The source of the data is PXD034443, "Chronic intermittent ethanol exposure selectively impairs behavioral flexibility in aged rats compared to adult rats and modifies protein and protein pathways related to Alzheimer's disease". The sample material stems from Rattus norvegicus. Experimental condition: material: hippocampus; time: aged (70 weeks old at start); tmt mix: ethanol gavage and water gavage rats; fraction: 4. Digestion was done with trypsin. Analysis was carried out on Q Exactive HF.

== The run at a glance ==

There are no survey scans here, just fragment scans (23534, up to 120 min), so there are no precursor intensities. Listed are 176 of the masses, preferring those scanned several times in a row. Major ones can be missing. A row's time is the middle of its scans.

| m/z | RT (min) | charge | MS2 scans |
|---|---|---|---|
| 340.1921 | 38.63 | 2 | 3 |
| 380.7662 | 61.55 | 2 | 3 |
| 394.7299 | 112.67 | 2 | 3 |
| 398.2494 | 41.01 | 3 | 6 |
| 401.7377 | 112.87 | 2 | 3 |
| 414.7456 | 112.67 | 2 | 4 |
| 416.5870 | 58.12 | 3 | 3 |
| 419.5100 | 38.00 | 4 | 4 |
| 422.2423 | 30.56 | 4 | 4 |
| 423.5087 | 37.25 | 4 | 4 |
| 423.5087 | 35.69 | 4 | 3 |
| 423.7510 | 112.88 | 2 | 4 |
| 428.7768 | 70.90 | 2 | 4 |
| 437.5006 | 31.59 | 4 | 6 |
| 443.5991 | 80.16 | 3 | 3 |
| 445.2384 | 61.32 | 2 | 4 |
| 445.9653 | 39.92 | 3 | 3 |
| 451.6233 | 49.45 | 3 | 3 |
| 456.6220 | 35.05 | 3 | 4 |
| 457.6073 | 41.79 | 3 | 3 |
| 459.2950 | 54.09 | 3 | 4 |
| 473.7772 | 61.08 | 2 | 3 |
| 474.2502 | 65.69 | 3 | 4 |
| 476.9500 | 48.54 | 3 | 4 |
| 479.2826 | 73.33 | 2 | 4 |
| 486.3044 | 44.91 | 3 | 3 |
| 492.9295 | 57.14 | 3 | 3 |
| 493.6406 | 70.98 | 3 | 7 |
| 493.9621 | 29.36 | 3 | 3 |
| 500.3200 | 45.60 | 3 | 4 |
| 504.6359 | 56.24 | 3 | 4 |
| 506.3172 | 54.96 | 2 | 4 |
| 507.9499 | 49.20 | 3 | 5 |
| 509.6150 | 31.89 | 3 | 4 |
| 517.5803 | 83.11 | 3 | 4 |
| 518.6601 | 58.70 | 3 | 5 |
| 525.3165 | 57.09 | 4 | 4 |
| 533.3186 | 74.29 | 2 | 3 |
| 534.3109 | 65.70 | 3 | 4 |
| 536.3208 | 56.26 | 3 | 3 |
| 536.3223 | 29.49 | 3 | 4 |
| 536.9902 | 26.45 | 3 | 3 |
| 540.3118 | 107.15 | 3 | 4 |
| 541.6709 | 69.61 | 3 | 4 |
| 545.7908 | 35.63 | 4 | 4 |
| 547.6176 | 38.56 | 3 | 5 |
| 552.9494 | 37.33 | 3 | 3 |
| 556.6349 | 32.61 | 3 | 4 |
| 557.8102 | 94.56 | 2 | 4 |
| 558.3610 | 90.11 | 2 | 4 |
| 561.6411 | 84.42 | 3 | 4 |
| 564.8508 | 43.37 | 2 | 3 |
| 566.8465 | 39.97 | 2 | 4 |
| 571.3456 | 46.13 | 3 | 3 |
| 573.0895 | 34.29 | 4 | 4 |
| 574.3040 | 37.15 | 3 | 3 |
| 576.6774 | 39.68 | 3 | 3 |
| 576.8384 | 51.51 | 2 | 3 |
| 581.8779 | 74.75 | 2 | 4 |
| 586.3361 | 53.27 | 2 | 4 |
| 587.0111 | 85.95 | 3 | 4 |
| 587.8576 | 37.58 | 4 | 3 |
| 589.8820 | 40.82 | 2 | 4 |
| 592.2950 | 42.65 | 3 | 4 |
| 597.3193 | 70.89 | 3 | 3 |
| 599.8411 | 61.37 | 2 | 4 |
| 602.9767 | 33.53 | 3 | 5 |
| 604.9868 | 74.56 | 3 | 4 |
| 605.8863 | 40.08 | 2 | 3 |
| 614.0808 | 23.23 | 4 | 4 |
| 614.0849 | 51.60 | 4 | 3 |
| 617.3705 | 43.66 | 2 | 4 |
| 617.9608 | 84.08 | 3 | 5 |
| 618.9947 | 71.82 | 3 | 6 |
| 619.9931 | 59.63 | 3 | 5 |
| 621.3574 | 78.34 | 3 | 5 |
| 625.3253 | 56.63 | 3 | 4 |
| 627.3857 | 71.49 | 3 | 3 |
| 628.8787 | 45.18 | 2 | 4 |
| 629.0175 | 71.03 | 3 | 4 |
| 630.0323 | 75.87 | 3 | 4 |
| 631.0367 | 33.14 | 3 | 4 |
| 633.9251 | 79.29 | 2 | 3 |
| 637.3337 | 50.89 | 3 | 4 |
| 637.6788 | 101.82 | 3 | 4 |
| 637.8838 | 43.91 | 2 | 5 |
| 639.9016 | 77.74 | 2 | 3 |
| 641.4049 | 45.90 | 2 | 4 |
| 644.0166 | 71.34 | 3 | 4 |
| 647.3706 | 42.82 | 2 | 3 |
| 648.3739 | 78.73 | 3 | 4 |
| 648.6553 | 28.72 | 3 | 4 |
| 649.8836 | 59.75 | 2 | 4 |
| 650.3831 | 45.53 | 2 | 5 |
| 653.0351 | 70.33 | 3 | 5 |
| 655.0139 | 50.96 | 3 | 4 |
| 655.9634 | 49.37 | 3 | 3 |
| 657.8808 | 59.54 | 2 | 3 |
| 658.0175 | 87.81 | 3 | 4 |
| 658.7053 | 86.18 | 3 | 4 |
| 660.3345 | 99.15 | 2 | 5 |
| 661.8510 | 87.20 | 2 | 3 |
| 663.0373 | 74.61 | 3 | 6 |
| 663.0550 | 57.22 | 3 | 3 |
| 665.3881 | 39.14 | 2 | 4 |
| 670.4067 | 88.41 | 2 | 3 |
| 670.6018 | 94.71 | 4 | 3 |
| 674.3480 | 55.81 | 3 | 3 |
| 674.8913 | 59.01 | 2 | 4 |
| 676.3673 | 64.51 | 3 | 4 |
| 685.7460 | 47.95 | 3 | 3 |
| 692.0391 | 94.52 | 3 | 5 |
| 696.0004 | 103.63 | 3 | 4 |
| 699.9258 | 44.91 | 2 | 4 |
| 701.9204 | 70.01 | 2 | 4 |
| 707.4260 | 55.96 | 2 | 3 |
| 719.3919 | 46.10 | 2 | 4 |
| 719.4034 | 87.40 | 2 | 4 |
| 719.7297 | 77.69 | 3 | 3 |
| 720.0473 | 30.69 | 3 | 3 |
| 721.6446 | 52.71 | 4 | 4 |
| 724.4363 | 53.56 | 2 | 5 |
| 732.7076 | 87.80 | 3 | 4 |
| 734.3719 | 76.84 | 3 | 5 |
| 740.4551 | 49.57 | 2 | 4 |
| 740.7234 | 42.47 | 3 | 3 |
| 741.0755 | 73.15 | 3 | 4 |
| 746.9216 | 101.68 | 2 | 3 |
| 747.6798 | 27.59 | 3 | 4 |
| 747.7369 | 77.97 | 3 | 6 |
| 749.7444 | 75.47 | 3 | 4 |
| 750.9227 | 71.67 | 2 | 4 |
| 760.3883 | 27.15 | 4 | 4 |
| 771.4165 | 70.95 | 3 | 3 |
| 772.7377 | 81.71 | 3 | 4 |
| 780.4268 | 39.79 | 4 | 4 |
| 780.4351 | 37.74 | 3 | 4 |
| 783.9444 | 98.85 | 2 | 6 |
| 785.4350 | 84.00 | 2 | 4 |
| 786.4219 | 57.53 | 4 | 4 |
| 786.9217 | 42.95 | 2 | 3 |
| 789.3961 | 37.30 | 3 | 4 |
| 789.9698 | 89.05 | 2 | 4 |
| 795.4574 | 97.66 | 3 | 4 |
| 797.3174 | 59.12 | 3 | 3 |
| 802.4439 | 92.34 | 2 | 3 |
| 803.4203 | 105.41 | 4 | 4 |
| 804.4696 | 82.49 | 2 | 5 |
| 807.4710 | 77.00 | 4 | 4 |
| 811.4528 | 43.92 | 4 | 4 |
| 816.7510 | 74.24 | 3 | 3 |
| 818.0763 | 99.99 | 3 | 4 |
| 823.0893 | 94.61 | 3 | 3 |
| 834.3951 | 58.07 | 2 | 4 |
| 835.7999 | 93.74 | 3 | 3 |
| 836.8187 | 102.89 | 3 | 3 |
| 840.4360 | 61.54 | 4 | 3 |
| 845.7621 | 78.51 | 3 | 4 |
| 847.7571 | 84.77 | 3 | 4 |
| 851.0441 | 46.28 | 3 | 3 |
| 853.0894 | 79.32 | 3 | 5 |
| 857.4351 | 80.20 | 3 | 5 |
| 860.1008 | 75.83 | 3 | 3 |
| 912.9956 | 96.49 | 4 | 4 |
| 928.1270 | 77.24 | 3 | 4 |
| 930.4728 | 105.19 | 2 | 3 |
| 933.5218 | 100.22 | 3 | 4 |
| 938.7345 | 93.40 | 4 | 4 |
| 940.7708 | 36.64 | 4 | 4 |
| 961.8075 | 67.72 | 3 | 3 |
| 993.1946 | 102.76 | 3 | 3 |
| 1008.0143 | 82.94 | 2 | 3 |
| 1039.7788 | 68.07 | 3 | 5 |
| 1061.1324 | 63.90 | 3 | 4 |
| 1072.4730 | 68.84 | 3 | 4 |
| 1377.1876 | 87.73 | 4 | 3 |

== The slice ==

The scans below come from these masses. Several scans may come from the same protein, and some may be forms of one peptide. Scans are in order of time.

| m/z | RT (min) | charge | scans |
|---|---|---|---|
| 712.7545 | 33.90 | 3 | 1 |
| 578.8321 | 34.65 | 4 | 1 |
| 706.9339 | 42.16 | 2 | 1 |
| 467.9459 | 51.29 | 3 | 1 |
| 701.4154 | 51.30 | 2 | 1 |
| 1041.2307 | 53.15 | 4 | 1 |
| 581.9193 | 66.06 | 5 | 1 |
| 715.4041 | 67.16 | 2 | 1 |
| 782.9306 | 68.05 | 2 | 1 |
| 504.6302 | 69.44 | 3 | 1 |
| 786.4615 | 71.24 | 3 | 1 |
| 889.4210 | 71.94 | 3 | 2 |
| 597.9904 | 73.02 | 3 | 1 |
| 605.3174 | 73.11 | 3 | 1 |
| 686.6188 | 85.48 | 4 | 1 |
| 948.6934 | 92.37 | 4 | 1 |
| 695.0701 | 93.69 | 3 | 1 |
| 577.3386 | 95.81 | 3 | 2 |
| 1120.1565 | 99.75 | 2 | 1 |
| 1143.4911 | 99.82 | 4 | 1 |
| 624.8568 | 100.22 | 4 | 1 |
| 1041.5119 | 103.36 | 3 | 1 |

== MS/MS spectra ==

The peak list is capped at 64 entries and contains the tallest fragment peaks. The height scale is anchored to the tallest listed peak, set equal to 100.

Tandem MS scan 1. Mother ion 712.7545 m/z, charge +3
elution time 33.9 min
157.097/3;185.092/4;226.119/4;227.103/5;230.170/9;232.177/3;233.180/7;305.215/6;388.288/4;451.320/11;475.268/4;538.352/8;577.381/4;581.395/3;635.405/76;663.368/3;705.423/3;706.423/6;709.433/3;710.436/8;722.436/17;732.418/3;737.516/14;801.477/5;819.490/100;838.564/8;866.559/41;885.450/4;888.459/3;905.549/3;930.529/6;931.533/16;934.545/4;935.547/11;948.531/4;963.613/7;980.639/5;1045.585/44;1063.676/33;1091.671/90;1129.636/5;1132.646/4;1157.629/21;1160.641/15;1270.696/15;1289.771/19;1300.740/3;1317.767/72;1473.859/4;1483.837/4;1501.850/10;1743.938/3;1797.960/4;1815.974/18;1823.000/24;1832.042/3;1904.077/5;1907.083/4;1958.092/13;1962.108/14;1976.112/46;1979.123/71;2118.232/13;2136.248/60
Interpreted peaks: y(1) +K[TMTpro] = 451.320 | y(2) +S = 538.352 | y(3) +P = 635.405 | y(4) +S = 722.436 | y(5) +P = 819.490 | y(6) +E = 948.531 | y(7) +P = 1045.585 | y(9) +PQ = 1270.696 | b(1) +[TMTpro]-K[TMTpro] = 737.516 | b(2) +E = 866.559 | b(3) +P = 963.613 | b(4) +Q = 1091.671 | b(6) +PE = 1317.767 | b(8) +PS = 1501.850 | y(5)-H2O = 801.477 | y(6)-H2O = 930.529 | b(6)-NH3 = 1300.740 | b(8)-H2O = 1483.837 | a(2) = 838.564 | a(4) = 1063.676 | a(6) = 1289.771 | a(8) = 1473.859 | p = 2136.248 | internal-PS-CO = 157.097 | internal-PS = 185.092 | internal-PQ = 226.119 | internal-EP = 227.103 | whole tag = 305.215
Potential peptides:
- [TMTpro]-K[TMTpro]EPQPEPSPSK[TMTpro] (secure, 99%)

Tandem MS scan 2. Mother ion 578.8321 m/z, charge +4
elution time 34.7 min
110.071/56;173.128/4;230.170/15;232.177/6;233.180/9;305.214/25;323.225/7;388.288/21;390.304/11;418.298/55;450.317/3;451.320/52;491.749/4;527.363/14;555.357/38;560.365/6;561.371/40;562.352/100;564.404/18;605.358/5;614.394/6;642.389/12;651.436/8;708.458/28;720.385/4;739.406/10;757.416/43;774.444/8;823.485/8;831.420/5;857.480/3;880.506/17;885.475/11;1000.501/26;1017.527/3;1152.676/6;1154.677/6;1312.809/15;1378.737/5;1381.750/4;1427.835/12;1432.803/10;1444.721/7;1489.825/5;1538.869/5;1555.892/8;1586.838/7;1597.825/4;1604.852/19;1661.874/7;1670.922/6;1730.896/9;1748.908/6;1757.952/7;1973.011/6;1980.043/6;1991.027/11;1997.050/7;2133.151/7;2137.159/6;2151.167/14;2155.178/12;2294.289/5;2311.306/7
Interpreted peaks: y(1) +K[TMTpro] = 451.320 | y(2) +L = 564.404 | y(3) +S = 651.436 | y(4) +G = 708.458 | y(5) +D = 823.485 | y(6) +G = 880.506 | y(7) +K[TMTpro] = 1312.809 | y(8) +D = 1427.835 | y(9) +Q = 1555.892 | y(10) +D = 1670.922 | y(11) +S = 1757.952 | b(1) +[TMTpro]-L = 418.298 | b(2) +H = 555.357 | b(3) +S = 642.389 | b(4) +D = 757.416 | b(5) +Q = 885.475 | b(6) +D = 1000.501 | b(7) +K[TMTpro] = 1432.803 | b(8) +G = 1489.825 | b(9) +D = 1604.852 | b(10) +G = 1661.874 | b(11) +S = 1748.908 | y(9)-NH3 = 1538.869 | b(4)-H2O = 739.406 | b(6)-H2O(2+) = 491.749 | b(9)-H2O = 1586.838 | b(11)-H2O = 1730.896 | a(1) = 390.304 | a(2) = 527.363 | a(3) = 614.394 | a(5) = 857.480 | internal-DK[TMTpro]G = 605.358 | internal-DK[TMTpro]GD = 720.385 | immonium H = 110.071 | whole tag = 305.214
Potential peptides:
- [TMTpro]-LHSDQDK[TMTpro]GDGSLK[TMTpro] (secure, 99%)

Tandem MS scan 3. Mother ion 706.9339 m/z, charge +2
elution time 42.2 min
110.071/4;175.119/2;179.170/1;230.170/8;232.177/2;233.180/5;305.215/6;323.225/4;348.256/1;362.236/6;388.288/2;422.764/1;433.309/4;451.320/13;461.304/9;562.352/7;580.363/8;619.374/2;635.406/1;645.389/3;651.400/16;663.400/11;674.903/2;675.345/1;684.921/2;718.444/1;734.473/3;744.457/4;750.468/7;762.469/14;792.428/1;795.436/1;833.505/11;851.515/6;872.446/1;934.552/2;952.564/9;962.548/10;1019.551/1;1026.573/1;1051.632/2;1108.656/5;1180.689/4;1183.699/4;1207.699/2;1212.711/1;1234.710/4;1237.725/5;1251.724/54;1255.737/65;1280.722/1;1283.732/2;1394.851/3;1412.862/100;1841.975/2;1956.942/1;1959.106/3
Interpreted peaks: y(1) +K[TMTpro] = 451.320 | y(2) +E = 580.363 | y(3) +A = 651.400 | y(4) +V = 750.468 | y(5) +T = 851.515 | y(6) +T = 952.564 | y(7) +V = 1051.632 | b(1) +[TMTpro]-G = 362.236 | b(2) +V = 461.304 | b(3) +T = 562.352 | b(4) +T = 663.400 | b(5) +V = 762.469 | b(6) +A = 833.505 | b(7) +E = 962.548 | y(6)-H2O = 934.552 | b(4)-H2O = 645.389 | b(5)-H2O = 744.457 | a(2) = 433.309 | a(4) = 635.406 | a(5) = 734.473 | p = 1412.862 | whole tag = 305.215
Potential peptides:
- [TMTpro]-GVTTVAEK[TMTpro] (secure, 99%)

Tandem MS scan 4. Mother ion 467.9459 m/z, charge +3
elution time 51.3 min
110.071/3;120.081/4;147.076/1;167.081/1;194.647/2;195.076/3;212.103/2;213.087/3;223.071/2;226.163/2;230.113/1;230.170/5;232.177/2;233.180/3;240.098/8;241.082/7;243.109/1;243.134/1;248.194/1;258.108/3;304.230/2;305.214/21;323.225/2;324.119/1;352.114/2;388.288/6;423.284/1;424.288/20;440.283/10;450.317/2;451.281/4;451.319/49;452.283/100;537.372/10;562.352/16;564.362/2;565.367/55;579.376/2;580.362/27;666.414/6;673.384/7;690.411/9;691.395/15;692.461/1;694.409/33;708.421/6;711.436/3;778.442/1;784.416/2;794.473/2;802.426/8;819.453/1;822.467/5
Interpreted peaks: y(1) +K[TMTpro] = 451.319 | y(1)(2+) = 226.163 | y(3) +AG = 579.376 | y(4) +E = 708.421 | b(1) +[TMTpro]-F = 452.283 | b(2) +L = 565.367 | b(3) +E = 694.409 | y(3)-NH3 = 562.352 | y(4)-H2O = 690.411 | y(4)-NH3 = 691.395 | y(5)-H2O = 819.453 | a(1) = 424.288 | a(2) = 537.372 | a(3) = 666.414 | internal-EAG-H2O = 240.098 | internal-LE = 243.134 | internal-EAG = 258.108 | immonium F = 120.081 | whole tag = 305.214
Potential peptides:
- [TMTpro]-FLEEAGK[TMTpro] (probable, 90%)

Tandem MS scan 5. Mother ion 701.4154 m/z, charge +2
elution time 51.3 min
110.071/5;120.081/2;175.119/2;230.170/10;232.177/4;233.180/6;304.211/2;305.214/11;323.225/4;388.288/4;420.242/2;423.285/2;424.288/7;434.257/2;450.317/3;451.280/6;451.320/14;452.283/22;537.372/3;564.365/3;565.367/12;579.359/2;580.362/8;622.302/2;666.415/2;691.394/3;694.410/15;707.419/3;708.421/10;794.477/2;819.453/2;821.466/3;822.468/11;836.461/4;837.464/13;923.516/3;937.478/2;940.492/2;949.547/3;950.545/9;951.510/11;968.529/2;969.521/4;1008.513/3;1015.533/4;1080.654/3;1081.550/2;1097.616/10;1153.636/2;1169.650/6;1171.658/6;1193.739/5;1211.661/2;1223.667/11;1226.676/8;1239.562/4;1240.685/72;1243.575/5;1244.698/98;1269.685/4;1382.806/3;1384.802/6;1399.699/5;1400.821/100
Same neutral mass as scan 4, at another charge and at about the same time. Shared peaks include that scan's b(1), b(2), b(3), y(1) and y(4).
Interpreted peaks: y(1) +K[TMTpro] = 451.320 | y(4) +EAG = 708.421 | y(5) +E = 837.464 | y(6) +L = 950.545 | b(1) +[TMTpro]-F = 452.283 | b(2) +L = 565.367 | b(3) +E = 694.410 | b(6) +EAG = 951.510 | y(4)-NH3 = 691.394 | y(5)-H2O = 819.453 | a(1) = 424.288 | a(2) = 537.372 | a(3) = 666.415 | a(6) = 923.516 | immonium F = 120.081 | whole tag = 305.214
Potential peptides:
- [TMTpro]-FLEEAGK[TMTpro] (favoured, 80%)

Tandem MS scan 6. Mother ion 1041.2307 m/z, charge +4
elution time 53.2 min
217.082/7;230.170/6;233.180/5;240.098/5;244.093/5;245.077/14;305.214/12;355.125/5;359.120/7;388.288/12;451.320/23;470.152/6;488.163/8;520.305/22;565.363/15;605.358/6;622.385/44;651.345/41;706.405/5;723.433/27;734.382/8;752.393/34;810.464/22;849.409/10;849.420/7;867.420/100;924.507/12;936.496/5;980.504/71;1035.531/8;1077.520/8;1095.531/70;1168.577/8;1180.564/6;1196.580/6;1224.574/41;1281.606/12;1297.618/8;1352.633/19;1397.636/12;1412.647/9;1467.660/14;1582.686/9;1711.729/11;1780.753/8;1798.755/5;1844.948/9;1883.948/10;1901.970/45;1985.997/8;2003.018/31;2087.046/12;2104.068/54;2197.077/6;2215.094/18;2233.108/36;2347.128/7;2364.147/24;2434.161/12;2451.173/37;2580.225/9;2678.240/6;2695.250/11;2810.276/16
Interpreted peaks: y(1) +K[TMTpro] = 451.320 | y(2) +N = 565.363 | y(3) +G = 622.385 | y(4) +T = 723.433 | y(5) +S = 810.464 | y(6) +N = 924.507 | y(8) +DE = 1168.577 | y(9) +E = 1297.618 | y(10) +D = 1412.647 | y(11) +K[TMTpro] = 1844.948 | y(12) +G = 1901.970 | y(13) +T = 2003.018 | y(14) +T = 2104.068 | y(15) +E = 2233.108 | y(16) +M = 2364.147 | y(17) +S = 2451.173 | y(18) +E = 2580.225 | y(19) +D = 2695.250 | y(20) +D = 2810.276 | b(3) +[TMTpro]-GGT = 520.305 | b(4) +M = 651.345 | b(5) +T = 752.393 | b(6) +D = 867.420 | b(7) +L = 980.504 | b(8) +D = 1095.531 | b(9) +E = 1224.574 | b(10) +Q = 1352.633 | b(11) +D = 1467.660 | b(12) +D = 1582.686 | b(13) +E = 1711.729 | b(14) +S = 1798.755 | y(3)-NH3 = 605.358 | y(4)-NH3 = 706.405 | y(7)-H2O = 1035.531 | y(12)-H2O = 1883.948 | y(13)-NH3 = 1985.997 | y(14)-NH3 = 2087.046 | y(15)-H2O = 2215.094 | y(16)-NH3 = 2347.128 | y(17)-NH3 = 2434.161 | y(18)-H2O(2+) = 1281.606 | y(19)-NH3 = 2678.240 | b(5)-H2O = 734.382 | b(6)-H2O = 849.409 | b(8)-H2O = 1077.520 | b(14)-H2O = 1780.753 | a(9) = 1196.580 | internal-TD = 217.082 | internal-QD = 244.093 | internal-DE = 245.077 | internal-QDD = 359.120 | internal-DEQD = 488.163 | whole tag = 305.214
Potential peptides:
- [TMTpro]-GGTMTDLDEQDDESMETTGK[TMTpro]DEDENSTGNK[TMTpro] (secure, 99%)

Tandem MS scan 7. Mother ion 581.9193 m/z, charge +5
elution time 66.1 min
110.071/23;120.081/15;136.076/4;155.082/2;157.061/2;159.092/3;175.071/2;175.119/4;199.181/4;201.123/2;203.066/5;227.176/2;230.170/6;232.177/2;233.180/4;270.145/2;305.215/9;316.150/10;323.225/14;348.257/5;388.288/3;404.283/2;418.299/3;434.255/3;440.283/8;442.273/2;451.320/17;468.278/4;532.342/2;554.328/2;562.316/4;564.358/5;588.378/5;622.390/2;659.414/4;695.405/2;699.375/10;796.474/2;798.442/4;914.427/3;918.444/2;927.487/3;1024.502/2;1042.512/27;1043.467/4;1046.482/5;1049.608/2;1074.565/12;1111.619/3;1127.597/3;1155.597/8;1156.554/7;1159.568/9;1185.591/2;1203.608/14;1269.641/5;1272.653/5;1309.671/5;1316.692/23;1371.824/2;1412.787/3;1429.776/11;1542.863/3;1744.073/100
Interpreted peaks: y(1) +K[TMTpro] = 451.320 | y(2) +H = 588.378 | y(3) +A = 659.414 | y(4) +H = 796.474 | y(7) +SDL = 1111.619 | y(10) +STL = 1412.787 | b(3) +[TMTpro]-AAD = 562.316 | b(4) +H = 699.375 | b(5) +V = 798.442 | b(6) +E = 927.487 | b(7) +D = 1042.512 | b(8) +L = 1155.597 | b(10) +PG = 1309.671 | b(7)-H2O = 1024.502 | a(1) = 348.257 | a(8) = 1127.597 | internal-LSD = 316.150 | immonium H = 110.071 | whole tag = 305.215
Potential peptides:
- [TMTpro]-AADHVEDLPGALSTLSDLHAHK[TMTpro] (secure, 99%)

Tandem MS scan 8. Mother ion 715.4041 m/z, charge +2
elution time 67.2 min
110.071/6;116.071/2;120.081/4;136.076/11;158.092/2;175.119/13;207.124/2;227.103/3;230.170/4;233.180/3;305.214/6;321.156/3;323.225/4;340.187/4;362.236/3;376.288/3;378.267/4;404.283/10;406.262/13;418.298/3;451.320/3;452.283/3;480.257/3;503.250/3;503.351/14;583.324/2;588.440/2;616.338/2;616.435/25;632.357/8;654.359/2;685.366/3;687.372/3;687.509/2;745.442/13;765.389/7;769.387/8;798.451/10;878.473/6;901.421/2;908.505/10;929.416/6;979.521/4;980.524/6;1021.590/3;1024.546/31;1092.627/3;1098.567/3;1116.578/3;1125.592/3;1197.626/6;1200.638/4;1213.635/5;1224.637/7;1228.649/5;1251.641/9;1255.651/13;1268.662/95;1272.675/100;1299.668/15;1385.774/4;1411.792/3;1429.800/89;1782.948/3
Interpreted peaks: y(1) +R = 175.119 | y(5) = 685.366 | y(6) +I = 798.451 | y(8) +PE = 1024.546 | b(1) +[TMTpro]-T = 406.262 | b(3) +PE = 632.357 | b(4) +I = 745.442 | b(5) +Y = 908.505 | b(6) +L = 1021.590 | b(7) +A = 1092.627 | y(1)-NH3 = 158.092 | y(2)-NH3 = 321.156 | a(1) = 378.267 | p = 1429.800 | immonium Y = 136.076 | whole tag = 305.214
Potential peptides:
- [TMTpro]-TPEIYLAYR (secure, 99%)
Looks chimeric with: [TMTpro]-FMADC[Carbamidomethyl]PHTIGVEFGTR (3+, m/z 714.69): y(4) = 480.257 | b(2) = 583.324 | b(3) = 654.359 | y(7) = 765.389 | b(4) = 769.387 | y(8) = 878.473 | b(5) = 929.416 | y(9) = 979.521 | y(10) = 1116.578 | y(11) = 1213.635

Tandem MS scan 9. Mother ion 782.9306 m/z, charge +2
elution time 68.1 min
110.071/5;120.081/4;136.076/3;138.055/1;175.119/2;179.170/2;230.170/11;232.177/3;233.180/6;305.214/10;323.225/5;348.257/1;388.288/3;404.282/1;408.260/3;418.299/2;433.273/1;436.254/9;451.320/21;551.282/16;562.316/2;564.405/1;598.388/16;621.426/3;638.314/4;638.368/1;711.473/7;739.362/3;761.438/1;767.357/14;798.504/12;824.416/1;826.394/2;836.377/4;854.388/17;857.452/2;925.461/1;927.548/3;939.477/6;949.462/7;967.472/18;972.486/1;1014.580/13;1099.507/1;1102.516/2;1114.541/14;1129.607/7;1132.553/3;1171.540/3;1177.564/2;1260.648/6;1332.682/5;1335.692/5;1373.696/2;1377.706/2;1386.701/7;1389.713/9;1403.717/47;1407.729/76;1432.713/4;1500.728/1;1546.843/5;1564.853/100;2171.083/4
Interpreted peaks: y(1) +K[TMTpro] = 451.320 | y(2) +F = 598.388 | y(3) +L = 711.473 | y(4) +S = 798.504 | y(5) +E = 927.548 | y(6) +S = 1014.580 | y(7) +D = 1129.607 | b(1) +[TMTpro]-M = 436.254 | b(2) +D = 551.282 | b(3) +S = 638.314 | b(4) +E = 767.357 | b(5) +S = 854.388 | b(6) +L = 967.472 | b(7) +F = 1114.541 | b(5)-H2O = 836.377 | b(6)-H2O = 949.462 | a(1) = 408.260 | a(4) = 739.362 | a(5) = 826.394 | a(6) = 939.477 | p = 1564.853 | immonium F = 120.081 | whole tag = 305.214
Potential peptides:
- [TMTpro]-MDSESLFK[TMTpro] (secure, 99%)

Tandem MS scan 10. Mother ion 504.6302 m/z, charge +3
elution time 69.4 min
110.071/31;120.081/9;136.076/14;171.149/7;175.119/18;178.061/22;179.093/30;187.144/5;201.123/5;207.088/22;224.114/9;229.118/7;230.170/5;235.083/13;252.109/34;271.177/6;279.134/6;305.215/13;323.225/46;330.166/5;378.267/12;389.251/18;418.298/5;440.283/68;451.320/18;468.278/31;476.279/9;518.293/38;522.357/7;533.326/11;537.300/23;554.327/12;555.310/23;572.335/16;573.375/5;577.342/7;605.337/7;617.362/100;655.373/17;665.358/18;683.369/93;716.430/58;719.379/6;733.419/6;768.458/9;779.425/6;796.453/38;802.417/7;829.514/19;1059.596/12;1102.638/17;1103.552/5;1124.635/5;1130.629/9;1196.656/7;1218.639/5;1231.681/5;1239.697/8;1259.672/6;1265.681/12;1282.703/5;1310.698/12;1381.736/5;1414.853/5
Interpreted peaks: y(1) +R = 175.119 | y(3) +TI = 389.251 | y(4) +E = 518.293 | y(5) +V = 617.362 | y(6) +V = 716.430 | y(7) +L = 829.514 | b(1) +[TMTpro]-Y = 468.278 | b(2) +S = 555.310 | b(3) +Q = 683.369 | b(4) +L = 796.453 | y(2)-NH3 = 271.177 | b(2)-H2O = 537.300 | b(3)-H2O = 665.358 | b(4)-NH3 = 779.425 | a(1) = 440.283 | a(3) = 655.373 | a(4) = 768.458 | internal-VE-CO = 201.123 | internal-VE = 229.118 | internal-VET = 330.166 | immonium Y = 136.076 | whole tag = 305.215
Potential peptides:
- [TMTpro]-YSQLVVETIR (secure, 99%)

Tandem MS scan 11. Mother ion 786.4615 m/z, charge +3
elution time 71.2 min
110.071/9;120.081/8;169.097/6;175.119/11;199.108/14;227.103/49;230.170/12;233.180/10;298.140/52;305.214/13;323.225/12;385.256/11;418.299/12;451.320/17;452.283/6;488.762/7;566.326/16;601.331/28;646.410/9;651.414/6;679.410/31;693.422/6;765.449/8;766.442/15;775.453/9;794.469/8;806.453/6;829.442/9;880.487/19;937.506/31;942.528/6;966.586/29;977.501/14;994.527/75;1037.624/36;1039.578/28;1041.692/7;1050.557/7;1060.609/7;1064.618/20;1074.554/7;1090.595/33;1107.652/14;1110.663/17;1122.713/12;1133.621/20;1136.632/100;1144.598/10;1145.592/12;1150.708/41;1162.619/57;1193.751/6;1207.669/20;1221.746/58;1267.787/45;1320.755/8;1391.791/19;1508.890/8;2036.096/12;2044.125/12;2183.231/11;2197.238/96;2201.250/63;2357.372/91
Interpreted peaks: y(1) +R = 175.119 | y(3) +PL = 385.256 | y(5) +SE = 601.331 | y(7) +LD = 829.442 | y(8) +L = 942.528 | y(9) +P = 1039.578 | y(10) +P = 1136.632 | y(11) +A = 1207.669 | y(12) +L = 1320.755 | y(13) +A = 1391.791 | b(3) +[TMTpro]-K[TMTpro]ND = 966.586 | b(4) +A = 1037.624 | b(5) +L = 1150.708 | b(6) +A = 1221.746 | a(5) = 1122.713 | a(6) = 1193.751 | p = 2357.372 | whole tag = 305.214
Potential peptides:
- [TMTpro]-K[TMTpro]NDALAPPLLDSEPLR (secure, 99%)

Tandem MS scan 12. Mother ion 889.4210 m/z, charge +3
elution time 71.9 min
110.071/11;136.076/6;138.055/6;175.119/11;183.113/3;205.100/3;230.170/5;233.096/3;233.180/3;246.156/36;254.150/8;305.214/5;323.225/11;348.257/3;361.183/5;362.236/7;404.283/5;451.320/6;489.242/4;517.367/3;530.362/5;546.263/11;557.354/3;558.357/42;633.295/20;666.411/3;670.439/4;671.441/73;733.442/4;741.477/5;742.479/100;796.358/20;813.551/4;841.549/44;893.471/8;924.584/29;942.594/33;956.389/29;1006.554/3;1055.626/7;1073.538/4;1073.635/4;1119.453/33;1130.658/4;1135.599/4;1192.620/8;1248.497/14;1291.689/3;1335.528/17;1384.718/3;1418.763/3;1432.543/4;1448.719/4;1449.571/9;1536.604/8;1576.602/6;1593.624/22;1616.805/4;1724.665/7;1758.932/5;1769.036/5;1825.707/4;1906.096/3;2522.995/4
Interpreted peaks: y(1) +R = 175.119 | y(2) +A = 246.156 | y(3) +D = 361.183 | y(5) +GA = 489.242 | y(6) +G = 546.263 | y(7) +S = 633.295 | y(8) +Y = 796.358 | y(9) +C[Carbamidomethyl] = 956.389 | y(10) +Y = 1119.453 | y(11) +E = 1248.497 | y(12) +S = 1335.528 | y(13) +N = 1449.571 | y(14) +S = 1536.604 | y(15) +G = 1593.624 | y(16) +M = 1724.665 | y(17) +T = 1825.707 | b(1) +[TMTpro]-G = 362.236 | b(3) +PV = 558.357 | b(4) +L = 671.441 | b(5) +A = 742.479 | b(6) +V = 841.549 | b(7) +T = 942.594 | b(8) +M = 1073.635 | b(9) +G = 1130.658 | b(12) +SNS = 1418.763 | y(13)-NH3 = 1432.543 | y(15)-NH3 = 1576.602 | b(7)-H2O = 924.584 | b(8)-H2O = 1055.626 | a(3) = 530.362 | a(6) = 813.551 | internal-TM-CO = 205.100 | internal-TM = 233.096 | immonium Y = 136.076 | whole tag = 305.214
Potential peptides:
- [TMTpro]-GPVLAVTMGSNSEYC[Carbamidomethyl]YSGGADAR (secure, 99%)

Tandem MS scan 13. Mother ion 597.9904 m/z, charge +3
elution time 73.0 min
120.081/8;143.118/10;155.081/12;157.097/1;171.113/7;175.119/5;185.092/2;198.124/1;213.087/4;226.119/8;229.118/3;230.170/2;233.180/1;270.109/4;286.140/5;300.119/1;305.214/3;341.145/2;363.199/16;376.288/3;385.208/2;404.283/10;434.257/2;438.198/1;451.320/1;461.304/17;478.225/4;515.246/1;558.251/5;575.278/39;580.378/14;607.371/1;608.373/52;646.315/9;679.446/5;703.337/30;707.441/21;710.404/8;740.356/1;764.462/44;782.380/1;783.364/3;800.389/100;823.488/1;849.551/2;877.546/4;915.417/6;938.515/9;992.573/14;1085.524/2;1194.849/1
Interpreted peaks: y(1) +R = 175.119 | y(3) +ST = 363.199 | y(4) +D = 478.225 | y(5) +P = 575.278 | y(6) +A = 646.315 | y(7) +G = 703.337 | y(8) +P = 800.389 | y(9) +D = 915.417 | y(11) +GL = 1085.524 | b(1) +[TMTpro]-V = 404.283 | b(2) +G = 461.304 | b(3) +F = 608.373 | b(4) +V = 707.441 | b(5) +G = 764.462 | b(6) +L = 877.546 | b(7) +D = 992.573 | y(5)-NH3 = 558.251 | y(8)-H2O = 782.380 | y(8)-NH3 = 783.364 | a(1) = 376.288 | a(3) = 580.378 | a(4) = 679.446 | a(6) = 849.551 | internal-GL-CO = 143.118 | internal-PG = 155.081 | internal-VG = 157.097 | internal-GL = 171.113 | internal-DP-CO = 185.092 | internal-DP = 213.087 | internal-PGA = 226.119 | internal-LD = 229.118 | internal-DPG = 270.109 | internal-GLD = 286.140 | internal-PDS = 300.119 | internal-DPGA = 341.145 | internal-VGLD = 385.208 | internal-PGAPD = 438.198 | immonium F = 120.081 | whole tag = 305.214
Potential peptides:
- [TMTpro]-VGFVGLDPGAPDSTR (secure, 99%)

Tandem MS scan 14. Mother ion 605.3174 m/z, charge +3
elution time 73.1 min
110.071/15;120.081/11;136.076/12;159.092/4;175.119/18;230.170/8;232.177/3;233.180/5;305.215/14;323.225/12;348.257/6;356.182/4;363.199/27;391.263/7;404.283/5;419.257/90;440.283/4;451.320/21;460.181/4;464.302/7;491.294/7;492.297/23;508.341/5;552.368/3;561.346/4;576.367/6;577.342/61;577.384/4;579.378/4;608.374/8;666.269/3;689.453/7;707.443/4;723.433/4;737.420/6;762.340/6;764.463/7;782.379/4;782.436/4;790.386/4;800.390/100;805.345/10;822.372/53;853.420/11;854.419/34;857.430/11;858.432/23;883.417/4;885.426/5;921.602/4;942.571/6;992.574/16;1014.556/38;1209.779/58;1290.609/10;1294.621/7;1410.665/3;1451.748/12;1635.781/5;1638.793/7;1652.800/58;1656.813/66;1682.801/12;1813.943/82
Against scan 13, the neutral mass is about 21.98 Da heavier. Recurring here: that scan's b(1), b(3), b(4), b(5), y(1), y(3) and y(8). Shifted by that mass: that scan's b(7) to 1014.556.
Interpreted peaks: y(1) +R = 175.119 | y(3) +ST = 363.199 | y(8) = 800.390 | y(14) = 1410.665 | b(1) +[TMTpro]-V = 404.283 | b(3) +GF = 608.374 | b(4) +V = 707.443 | b(5) +G = 764.463 | b(7) +LD[Cation:Na] = 1014.556 | b(12) = 1451.748 | y(8)-H2O = 782.379 | p = 1813.943 | immonium F = 120.081 | whole tag = 305.215
Potential peptides:
- [TMTpro]-VGFVGLDPGAPDSTR with a sodium ion in place of a proton (+21.982 Da) (unlocalised) (probable, 90%)

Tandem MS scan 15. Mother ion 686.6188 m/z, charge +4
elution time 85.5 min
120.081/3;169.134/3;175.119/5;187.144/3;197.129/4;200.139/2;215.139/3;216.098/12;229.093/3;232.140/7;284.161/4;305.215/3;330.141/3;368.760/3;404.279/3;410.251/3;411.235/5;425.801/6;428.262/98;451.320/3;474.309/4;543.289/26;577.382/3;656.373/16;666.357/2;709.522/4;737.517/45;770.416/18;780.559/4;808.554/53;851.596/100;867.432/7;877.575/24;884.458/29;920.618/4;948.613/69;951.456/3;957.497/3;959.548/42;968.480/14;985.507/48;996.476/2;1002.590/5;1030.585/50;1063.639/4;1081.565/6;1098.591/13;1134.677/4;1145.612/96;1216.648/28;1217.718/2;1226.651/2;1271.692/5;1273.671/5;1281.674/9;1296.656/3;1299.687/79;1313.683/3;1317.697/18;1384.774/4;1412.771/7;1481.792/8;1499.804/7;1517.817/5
Interpreted peaks: y(1) +R = 175.119 | y(2) +G = 232.140 | y(4) +PV = 428.262 | y(5) +D = 543.289 | y(6) +I = 656.373 | y(7) +N = 770.416 | y(8) +N = 884.458 | y(9) +T = 985.507 | y(10) +I = 1098.591 | y(11) +Q = 1226.651 | y(12) +S = 1313.683 | b(1) +[TMTpro]-K[TMTpro] = 737.517 | b(2) +A = 808.554 | b(3) +C[Trioxidation] = 959.548 | b(4) +A = 1030.585 | b(5) +D = 1145.612 | b(6) +A = 1216.648 | b(7) +T = 1317.697 | b(9) +LS = 1517.817 | y(4)-H2O = 410.251 | y(4)-NH3 = 411.235 | y(8)-NH3 = 867.432 | y(9)-NH3 = 968.480 | y(10)-NH3 = 1081.565 | y(12)-NH3 = 1296.656 | b(7)-H2O = 1299.687 | b(8)-H2O = 1412.771 | b(9)-H2O = 1499.804 | a(1) = 709.522 | a(2) = 780.559 | a(4) = 1002.590 | internal-PV-CO = 169.134 | internal-TL-CO = 187.144 | internal-PV = 197.129 | internal-TL = 215.139 | internal-SQ = 216.098 | internal-NN = 229.093 | internal-TNN = 330.141 | whole tag = 305.215
Potential peptides:
- [TMTpro]-K[TMTpro]AC[Trioxidation]ADATLSQITNNIDPVGR (probable, 90%)

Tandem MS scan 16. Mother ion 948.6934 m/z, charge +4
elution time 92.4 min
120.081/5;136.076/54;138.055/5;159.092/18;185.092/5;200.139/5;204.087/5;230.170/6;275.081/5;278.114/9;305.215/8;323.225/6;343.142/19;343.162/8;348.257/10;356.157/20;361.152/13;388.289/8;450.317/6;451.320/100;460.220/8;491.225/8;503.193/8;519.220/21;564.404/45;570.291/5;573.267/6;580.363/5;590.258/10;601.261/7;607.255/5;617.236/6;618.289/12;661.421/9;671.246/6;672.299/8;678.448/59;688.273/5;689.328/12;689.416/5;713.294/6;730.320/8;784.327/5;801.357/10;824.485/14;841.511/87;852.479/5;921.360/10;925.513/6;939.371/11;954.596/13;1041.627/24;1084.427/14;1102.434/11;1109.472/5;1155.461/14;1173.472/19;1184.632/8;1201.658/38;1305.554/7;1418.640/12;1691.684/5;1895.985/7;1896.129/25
Interpreted peaks: y(1) +K[TMTpro] = 451.320 | y(2) +L = 564.404 | y(3) +N = 678.448 | y(4) +Y = 841.511 | y(5) +I = 954.596 | y(6) +S = 1041.627 | y(7) +C[Carbamidomethyl] = 1201.658 | b(3) +SSW = 361.152 | b(4) +V = 460.220 | b(5) +M[Oxidation] = 607.255 | b(8) +TC[Carbamidomethyl]A = 939.371 | b(9) +Y = 1102.434 | b(10) +A = 1173.472 | b(15) = 1691.684 | y(3)-NH3 = 661.421 | y(4)-NH3 = 824.485 | y(7)-NH3 = 1184.632 | b(3)-H2O = 343.142 | b(8)-H2O = 921.360 | b(9)-H2O = 1084.427 | b(10)-CH4SO = 1109.472 | b(10)-H2O = 1155.461 | internal-PS = 185.092 | internal-C[Carbamidomethyl]GG = 275.081 | internal-NY = 278.114 | internal-LDN = 343.162 | internal-PSGN = 356.157 | internal-DNIC[Carbamidomethyl] = 503.193 | internal-PSGNY = 519.220 | internal-PSGNYV = 618.289 | immonium Y = 136.076 | immonium W = 159.092 | whole tag = 305.215
Potential peptides:
- SSWVM[Oxidation]TC[Carbamidomethyl]AYAPSGNYVAC[Carbamidomethyl]GGLDNIC[Carbamidomethyl]SIYNLK[TMTpro] (probable, 90%)

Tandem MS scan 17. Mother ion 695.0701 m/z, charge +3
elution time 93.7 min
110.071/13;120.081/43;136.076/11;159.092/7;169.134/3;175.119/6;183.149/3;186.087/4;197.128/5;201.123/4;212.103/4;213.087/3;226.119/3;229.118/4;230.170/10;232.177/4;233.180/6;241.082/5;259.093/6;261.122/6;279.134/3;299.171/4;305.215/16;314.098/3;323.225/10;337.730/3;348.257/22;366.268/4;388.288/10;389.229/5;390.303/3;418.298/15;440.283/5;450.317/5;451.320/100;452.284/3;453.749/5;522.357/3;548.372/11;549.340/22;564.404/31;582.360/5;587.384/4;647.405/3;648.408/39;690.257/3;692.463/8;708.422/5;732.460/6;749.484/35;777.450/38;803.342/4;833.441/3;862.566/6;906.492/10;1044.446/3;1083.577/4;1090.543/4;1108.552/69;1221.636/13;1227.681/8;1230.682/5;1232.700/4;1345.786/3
Interpreted peaks: y(1) +K[TMTpro] = 451.320 | y(2) +L = 564.404 | y(3) +Q = 692.463 | y(4) +G = 749.484 | y(5) +L = 862.566 | b(1) +[TMTpro]-L = 418.298 | b(2) +M = 549.340 | b(3) +V = 648.408 | b(4) +E = 777.450 | b(5) +E = 906.492 | b(7) +SD = 1108.552 | b(8) +L = 1221.636 | y(4)-NH3 = 732.460 | b(7)-H2O = 1090.543 | a(1) = 390.303 | internal-GQ = 186.087 | internal-VE-CO = 201.123 | internal-VE = 229.118 | internal-EE-H2O = 241.082 | internal-EE = 259.093 | internal-LGQ = 299.171 | whole tag = 305.215
Potential peptides:
- [TMTpro]-LMVEESDLLGQLK[TMTpro] (secure, 99%)

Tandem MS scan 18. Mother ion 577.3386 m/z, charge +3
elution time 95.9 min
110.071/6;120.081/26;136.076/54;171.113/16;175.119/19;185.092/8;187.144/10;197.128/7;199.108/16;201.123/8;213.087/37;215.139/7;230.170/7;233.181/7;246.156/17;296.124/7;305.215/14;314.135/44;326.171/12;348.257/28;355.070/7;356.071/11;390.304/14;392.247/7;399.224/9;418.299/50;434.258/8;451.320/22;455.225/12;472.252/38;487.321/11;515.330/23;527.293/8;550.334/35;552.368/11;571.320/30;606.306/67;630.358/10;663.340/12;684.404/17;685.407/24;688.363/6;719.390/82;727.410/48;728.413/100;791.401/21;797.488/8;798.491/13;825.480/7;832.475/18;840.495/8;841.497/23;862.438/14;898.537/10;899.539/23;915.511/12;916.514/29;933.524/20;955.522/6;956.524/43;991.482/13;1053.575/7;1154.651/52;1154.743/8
Interpreted peaks: y(1) +R = 175.119 | y(2) +A = 246.156 | y(4) +PE = 472.252 | y(5) +V = 571.320 | y(6) +L = 684.404 | y(7) +L = 797.488 | y(8) +T = 898.537 | b(1) +[TMTpro]-E = 434.258 | b(3) +GD = 606.306 | b(4) +L = 719.390 | b(5) +I = 832.475 | b(6) +T = 933.524 | y(4)-NH3 = 455.225 | b(6)-H2O = 915.511 | internal-VPE = 326.171 | internal-GDLI = 399.224 | whole tag = 305.215
Potential peptides:
- [TMTpro]-EGDLITLLVPEAR (secure, 99%)

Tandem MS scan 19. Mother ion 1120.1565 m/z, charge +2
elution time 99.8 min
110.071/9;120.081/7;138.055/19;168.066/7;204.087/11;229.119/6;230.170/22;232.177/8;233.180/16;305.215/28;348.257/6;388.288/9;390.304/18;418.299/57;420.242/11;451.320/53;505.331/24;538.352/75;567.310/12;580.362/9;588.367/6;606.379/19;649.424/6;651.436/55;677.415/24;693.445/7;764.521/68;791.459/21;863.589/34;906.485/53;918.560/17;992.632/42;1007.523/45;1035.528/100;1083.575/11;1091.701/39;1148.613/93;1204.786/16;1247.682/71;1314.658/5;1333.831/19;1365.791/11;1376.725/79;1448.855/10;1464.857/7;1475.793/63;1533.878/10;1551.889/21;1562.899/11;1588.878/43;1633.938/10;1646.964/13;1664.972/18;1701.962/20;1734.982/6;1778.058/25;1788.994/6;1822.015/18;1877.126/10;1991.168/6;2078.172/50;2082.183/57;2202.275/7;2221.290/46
Interpreted peaks: y(1) +K[TMTpro] = 451.320 | y(2) +S = 538.352 | y(3) +L = 651.436 | y(4) +L = 764.521 | y(5) +V = 863.589 | y(6) +E = 992.632 | y(7) +V = 1091.701 | y(8) +I = 1204.786 | y(9) +E = 1333.831 | y(10) +D = 1448.855 | y(11) +N = 1562.899 | y(12) +A = 1633.938 | y(13) +T = 1734.982 | y(14) +S = 1822.015 | b(1) +[TMTpro]-L = 418.299 | b(2) +S = 505.331 | b(3) +T = 606.379 | b(4) +A = 677.415 | b(5) +N = 791.459 | b(6) +D = 906.485 | b(7) +E = 1035.528 | b(8) +I = 1148.613 | b(9) +V = 1247.682 | b(10) +E = 1376.725 | b(11) +V = 1475.793 | b(12) +L = 1588.878 | b(13) +L = 1701.962 | b(14) +S = 1788.994 | b(3)-H2O = 588.367 | a(1) = 390.304 | a(4) = 649.424 | internal-VE = 229.119 | whole tag = 305.215
Potential peptides:
- [TMTpro]-LSTANDEIVEVLLSK[TMTpro] (secure, 99%)

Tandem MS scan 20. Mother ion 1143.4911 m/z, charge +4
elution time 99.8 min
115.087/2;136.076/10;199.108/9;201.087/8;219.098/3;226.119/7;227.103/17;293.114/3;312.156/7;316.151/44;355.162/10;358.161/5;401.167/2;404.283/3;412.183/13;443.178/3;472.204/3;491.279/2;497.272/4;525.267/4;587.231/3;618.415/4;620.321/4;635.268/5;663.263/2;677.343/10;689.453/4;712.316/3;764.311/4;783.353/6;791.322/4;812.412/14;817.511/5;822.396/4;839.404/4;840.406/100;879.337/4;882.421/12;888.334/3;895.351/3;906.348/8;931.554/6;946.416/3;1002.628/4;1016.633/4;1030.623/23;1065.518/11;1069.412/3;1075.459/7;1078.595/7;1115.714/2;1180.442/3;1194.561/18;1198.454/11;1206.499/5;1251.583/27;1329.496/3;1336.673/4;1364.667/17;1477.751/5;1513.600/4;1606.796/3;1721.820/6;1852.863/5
Interpreted peaks: y(2) +EA = 219.098 | y(3) +P = 316.151 | y(13) = 1513.600 | b(2) +[TMTpro]-GE = 491.279 | b(3) +E = 620.321 | b(4) +G = 677.343 | b(5) +Y = 840.406 | b(7) +PQ = 1065.518 | b(8) +E = 1194.561 | b(9) +G = 1251.583 | b(10) +I = 1364.667 | b(11) +L = 1477.751 | b(12) +E = 1606.796 | b(13) +D = 1721.820 | b(14) +M = 1852.863 | y(2)-H2O = 201.087 | b(5)-H2O = 822.396 | a(5) = 812.412 | a(10) = 1336.673 | internal-EP-CO = 199.108 | internal-PQ = 226.119 | internal-EP = 227.103 | internal-YE = 293.114 | internal-PVD = 312.156 | internal-PQE = 355.162 | internal-LED = 358.161 | internal-PSSE = 401.167 | internal-PQEG = 412.183 | internal-PSEE = 443.178 | internal-PSSEA = 472.204 | internal-PQEGI = 525.267 | internal-PSSEAY = 635.268 | internal-PSEEGY = 663.263 | immonium Y = 136.076
Potential peptides:
- [TMTpro]-GEEGYPQEGILEDMPVDPSSEAYEMPSEEGYQDYEPEA (probable, 90%)

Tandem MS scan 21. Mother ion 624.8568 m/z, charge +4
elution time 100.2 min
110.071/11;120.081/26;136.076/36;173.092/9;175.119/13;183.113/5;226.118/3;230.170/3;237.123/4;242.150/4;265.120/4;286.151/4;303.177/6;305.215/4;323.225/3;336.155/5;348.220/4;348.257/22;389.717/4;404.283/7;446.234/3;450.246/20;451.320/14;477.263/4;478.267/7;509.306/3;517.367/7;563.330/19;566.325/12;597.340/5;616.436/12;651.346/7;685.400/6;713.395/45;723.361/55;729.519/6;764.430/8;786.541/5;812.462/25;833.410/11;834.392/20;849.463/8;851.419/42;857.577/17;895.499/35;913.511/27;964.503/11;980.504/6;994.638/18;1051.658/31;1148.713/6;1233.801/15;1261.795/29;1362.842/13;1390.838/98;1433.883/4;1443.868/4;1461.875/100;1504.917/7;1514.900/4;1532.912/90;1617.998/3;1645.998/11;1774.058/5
Interpreted peaks: y(1) +R = 175.119 | y(2) +Q = 303.177 | y(3) +F = 450.246 | y(4) +L = 563.330 | y(5) +C[Carbamidomethyl] = 723.361 | y(6) +Q = 851.419 | y(7) +L = 964.503 | b(1) +[TMTpro]-V = 404.283 | b(2) +L = 517.367 | b(3) +V = 616.436 | b(4) +I = 729.519 | b(5) +G = 786.541 | b(6) +A = 857.577 | b(7) +H = 994.638 | b(8) +G = 1051.658 | b(9) +P = 1148.713 | b(10) +L = 1261.795 | b(11) +E = 1390.838 | b(12) +A = 1461.875 | b(13) +A = 1532.912 | b(14) +L = 1645.998 | b(15) +Q = 1774.058 | y(2)-NH3 = 286.151 | y(6)-NH3 = 834.392 | b(12)-H2O = 1443.868 | b(13)-H2O = 1514.900 | a(10) = 1233.801 | a(11) = 1362.842 | a(12) = 1433.883 | a(13) = 1504.917 | a(14) = 1617.998 | internal-LQ = 242.150 | immonium H = 110.071 | immonium F = 120.081 | whole tag = 305.215
Potential peptides:
- [TMTpro]-VLVIGAHGPLEAALQC[Carbamidomethyl]LFQR (secure, 99%)

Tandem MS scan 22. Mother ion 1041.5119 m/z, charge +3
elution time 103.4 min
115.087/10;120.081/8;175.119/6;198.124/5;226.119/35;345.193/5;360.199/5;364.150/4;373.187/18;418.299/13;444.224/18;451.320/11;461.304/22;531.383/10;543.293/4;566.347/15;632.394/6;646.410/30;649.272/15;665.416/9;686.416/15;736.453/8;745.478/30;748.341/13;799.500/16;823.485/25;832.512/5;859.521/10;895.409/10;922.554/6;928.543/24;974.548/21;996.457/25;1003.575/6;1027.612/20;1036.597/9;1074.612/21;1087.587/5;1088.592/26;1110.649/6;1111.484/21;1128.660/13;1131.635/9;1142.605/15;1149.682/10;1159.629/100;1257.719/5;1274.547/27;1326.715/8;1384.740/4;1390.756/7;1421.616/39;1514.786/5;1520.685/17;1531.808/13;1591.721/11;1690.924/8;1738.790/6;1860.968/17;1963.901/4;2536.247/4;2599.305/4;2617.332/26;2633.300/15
Interpreted peaks: y(1) +R = 175.119 | y(3) +NA = 360.199 | y(5) +C[Carbamidomethyl]E = 649.272 | y(6) +V = 748.341 | y(7) +F = 895.409 | y(8) +T = 996.457 | y(9) +D = 1111.484 | y(10) +Y = 1274.547 | y(11) +F = 1421.616 | y(12) +V = 1520.685 | y(13) +A = 1591.721 | y(14) +F = 1738.790 | y(16) +PQ = 1963.901 | b(1) +[TMTpro]-I = 418.299 | b(2) +L = 531.383 | b(3) +D = 646.410 | b(4) +V = 745.478 | b(5) +N = 859.521 | b(6) +D = 974.548 | b(7) +N = 1088.592 | b(8) +A = 1159.629 | b(10) +PQ = 1384.740 | b(11) +F = 1531.808 | b(8)-NH3 = 1142.605 | b(11)-NH3 = 1514.786 | a(8) = 1131.635 | internal-PQ-CO = 198.124 | internal-PQ = 226.119 | internal-DTF = 364.150 | internal-PQF = 373.187 | internal-APQF = 444.224 | internal-PQFAV = 543.293 | immonium F = 120.081
Potential peptides:
- [TMTpro]-ILDVNDNAPQFAVFYDTFVC[Carbamidomethyl]ENAR (secure, 99%)

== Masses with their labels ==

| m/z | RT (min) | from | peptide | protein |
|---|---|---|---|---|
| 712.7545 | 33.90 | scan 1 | [TMTpro]-K[TMTpro]EPQPEPSPSK[TMTpro] | a variant or close relative of Kcnq2 |
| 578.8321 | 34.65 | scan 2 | [TMTpro]-LHSDQDK[TMTpro]GDGSLK[TMTpro] | Cdh10 |
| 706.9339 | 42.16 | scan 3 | [TMTpro]-GVTTVAEK[TMTpro] | Snca |
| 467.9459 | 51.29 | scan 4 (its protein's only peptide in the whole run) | [TMTpro]-FLEEAGK[TMTpro] | Uncharacterized protein (A0A8I6ABF9) (rests on one peptide) |
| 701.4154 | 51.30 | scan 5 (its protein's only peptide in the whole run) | [TMTpro]-FLEEAGK[TMTpro] (uncertain) | Uncharacterized protein (A0A8I6ABF9), if the peptide is right (rests on one peptide) |
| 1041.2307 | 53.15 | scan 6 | [TMTpro]-GGTMTDLDEQDDESMETTGK[TMTpro]DEDENSTGNK[TMTpro] | Smarcc2 |
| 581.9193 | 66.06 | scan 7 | [TMTpro]-AADHVEDLPGALSTLSDLHAHK[TMTpro] | Hba1 (or a close relative) |
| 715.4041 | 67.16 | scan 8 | [TMTpro]-TPEIYLAYR | Smarcc2 |
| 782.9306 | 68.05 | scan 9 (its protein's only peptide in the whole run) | [TMTpro]-MDSESLFK[TMTpro] | Gmppa (rests on one peptide) |
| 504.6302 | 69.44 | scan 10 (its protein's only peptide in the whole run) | [TMTpro]-YSQLVVETIR | H1f10 (rests on one peptide) |
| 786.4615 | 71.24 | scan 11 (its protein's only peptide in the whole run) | [TMTpro]-K[TMTpro]NDALAPPLLDSEPLR | Mgat2 (rests on one peptide) |
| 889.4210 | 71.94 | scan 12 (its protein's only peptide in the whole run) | [TMTpro]-GPVLAVTMGSNSEYC[Carbamidomethyl]YSGGADAR | Strn4 (rests on one peptide) |
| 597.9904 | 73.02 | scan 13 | [TMTpro]-VGFVGLDPGAPDSTR | Kcnq2 |
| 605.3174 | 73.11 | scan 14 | [TMTpro]-VGFVGLDPGAPDSTR, carrying a sodium ion in place of a proton (+21.982 Da) at an undetermined site | Kcnq2 |
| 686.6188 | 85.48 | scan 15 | [TMTpro]-K[TMTpro]AC[Trioxidation]ADATLSQITNNIDPVGR | Gnb1 |
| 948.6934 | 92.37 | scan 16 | SSWVM[Oxidation]TC[Carbamidomethyl]AYAPSGNYVAC[Carbamidomethyl]GGLDNIC[Carbamidomethyl]SIYNLK[TMTpro] | Gnb1 (or a close relative) |
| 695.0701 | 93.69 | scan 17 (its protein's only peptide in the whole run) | [TMTpro]-LMVEESDLLGQLK[TMTpro] | Tubgcp4 (rests on one peptide) |
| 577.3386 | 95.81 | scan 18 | [TMTpro]-EGDLITLLVPEAR | Baiap2 |
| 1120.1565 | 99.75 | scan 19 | [TMTpro]-LSTANDEIVEVLLSK[TMTpro] | Rmc1 |
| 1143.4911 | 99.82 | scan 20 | [TMTpro]-GEEGYPQEGILEDMPVDPSSEAYEMPSEEGYQDYEPEA | Snca |
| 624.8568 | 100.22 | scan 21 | [TMTpro]-VLVIGAHGPLEAALQC[Carbamidomethyl]LFQR | Mthfd1l |
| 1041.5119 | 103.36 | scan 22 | [TMTpro]-ILDVNDNAPQFAVFYDTFVC[Carbamidomethyl]ENAR | Cdh10 |

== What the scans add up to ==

- Scans 1, 13 and 14: 2 peptides of Potassium voltage-gated channel subfamily KQT member 2 (Kcnq2, O88943) or of its close relatives.
- Scans 2 and 22: 2 peptides of Cadherin 10 (Cdh10, F1LR98). These scans cover residues 78-90 and 479-502 of its 786 residues.
- Scans 3 and 20: 2 peptides of Alpha-synuclein (Snca, P37377). These scans cover residues 51-58 and 103-140 of its 140 residues.
- Scans 6 and 8: 2 peptides of SWI/SNF related, matrix associated, actin dependent regulator of chromatin, subfamily c, member 2 (Smarcc2, D4A510). These scans cover residues 374-403 and 458-466 of its 1247 residues.
- Scans 15 and 16: 2 peptides of Guanine nucleotide-binding protein G(I)/G(S)/G(T) subunit beta-1 (Gnb1, P54311). These scans cover residues 23-42 and 97-127 of its 340 residues. 1 of the peptides could also come from a close relative.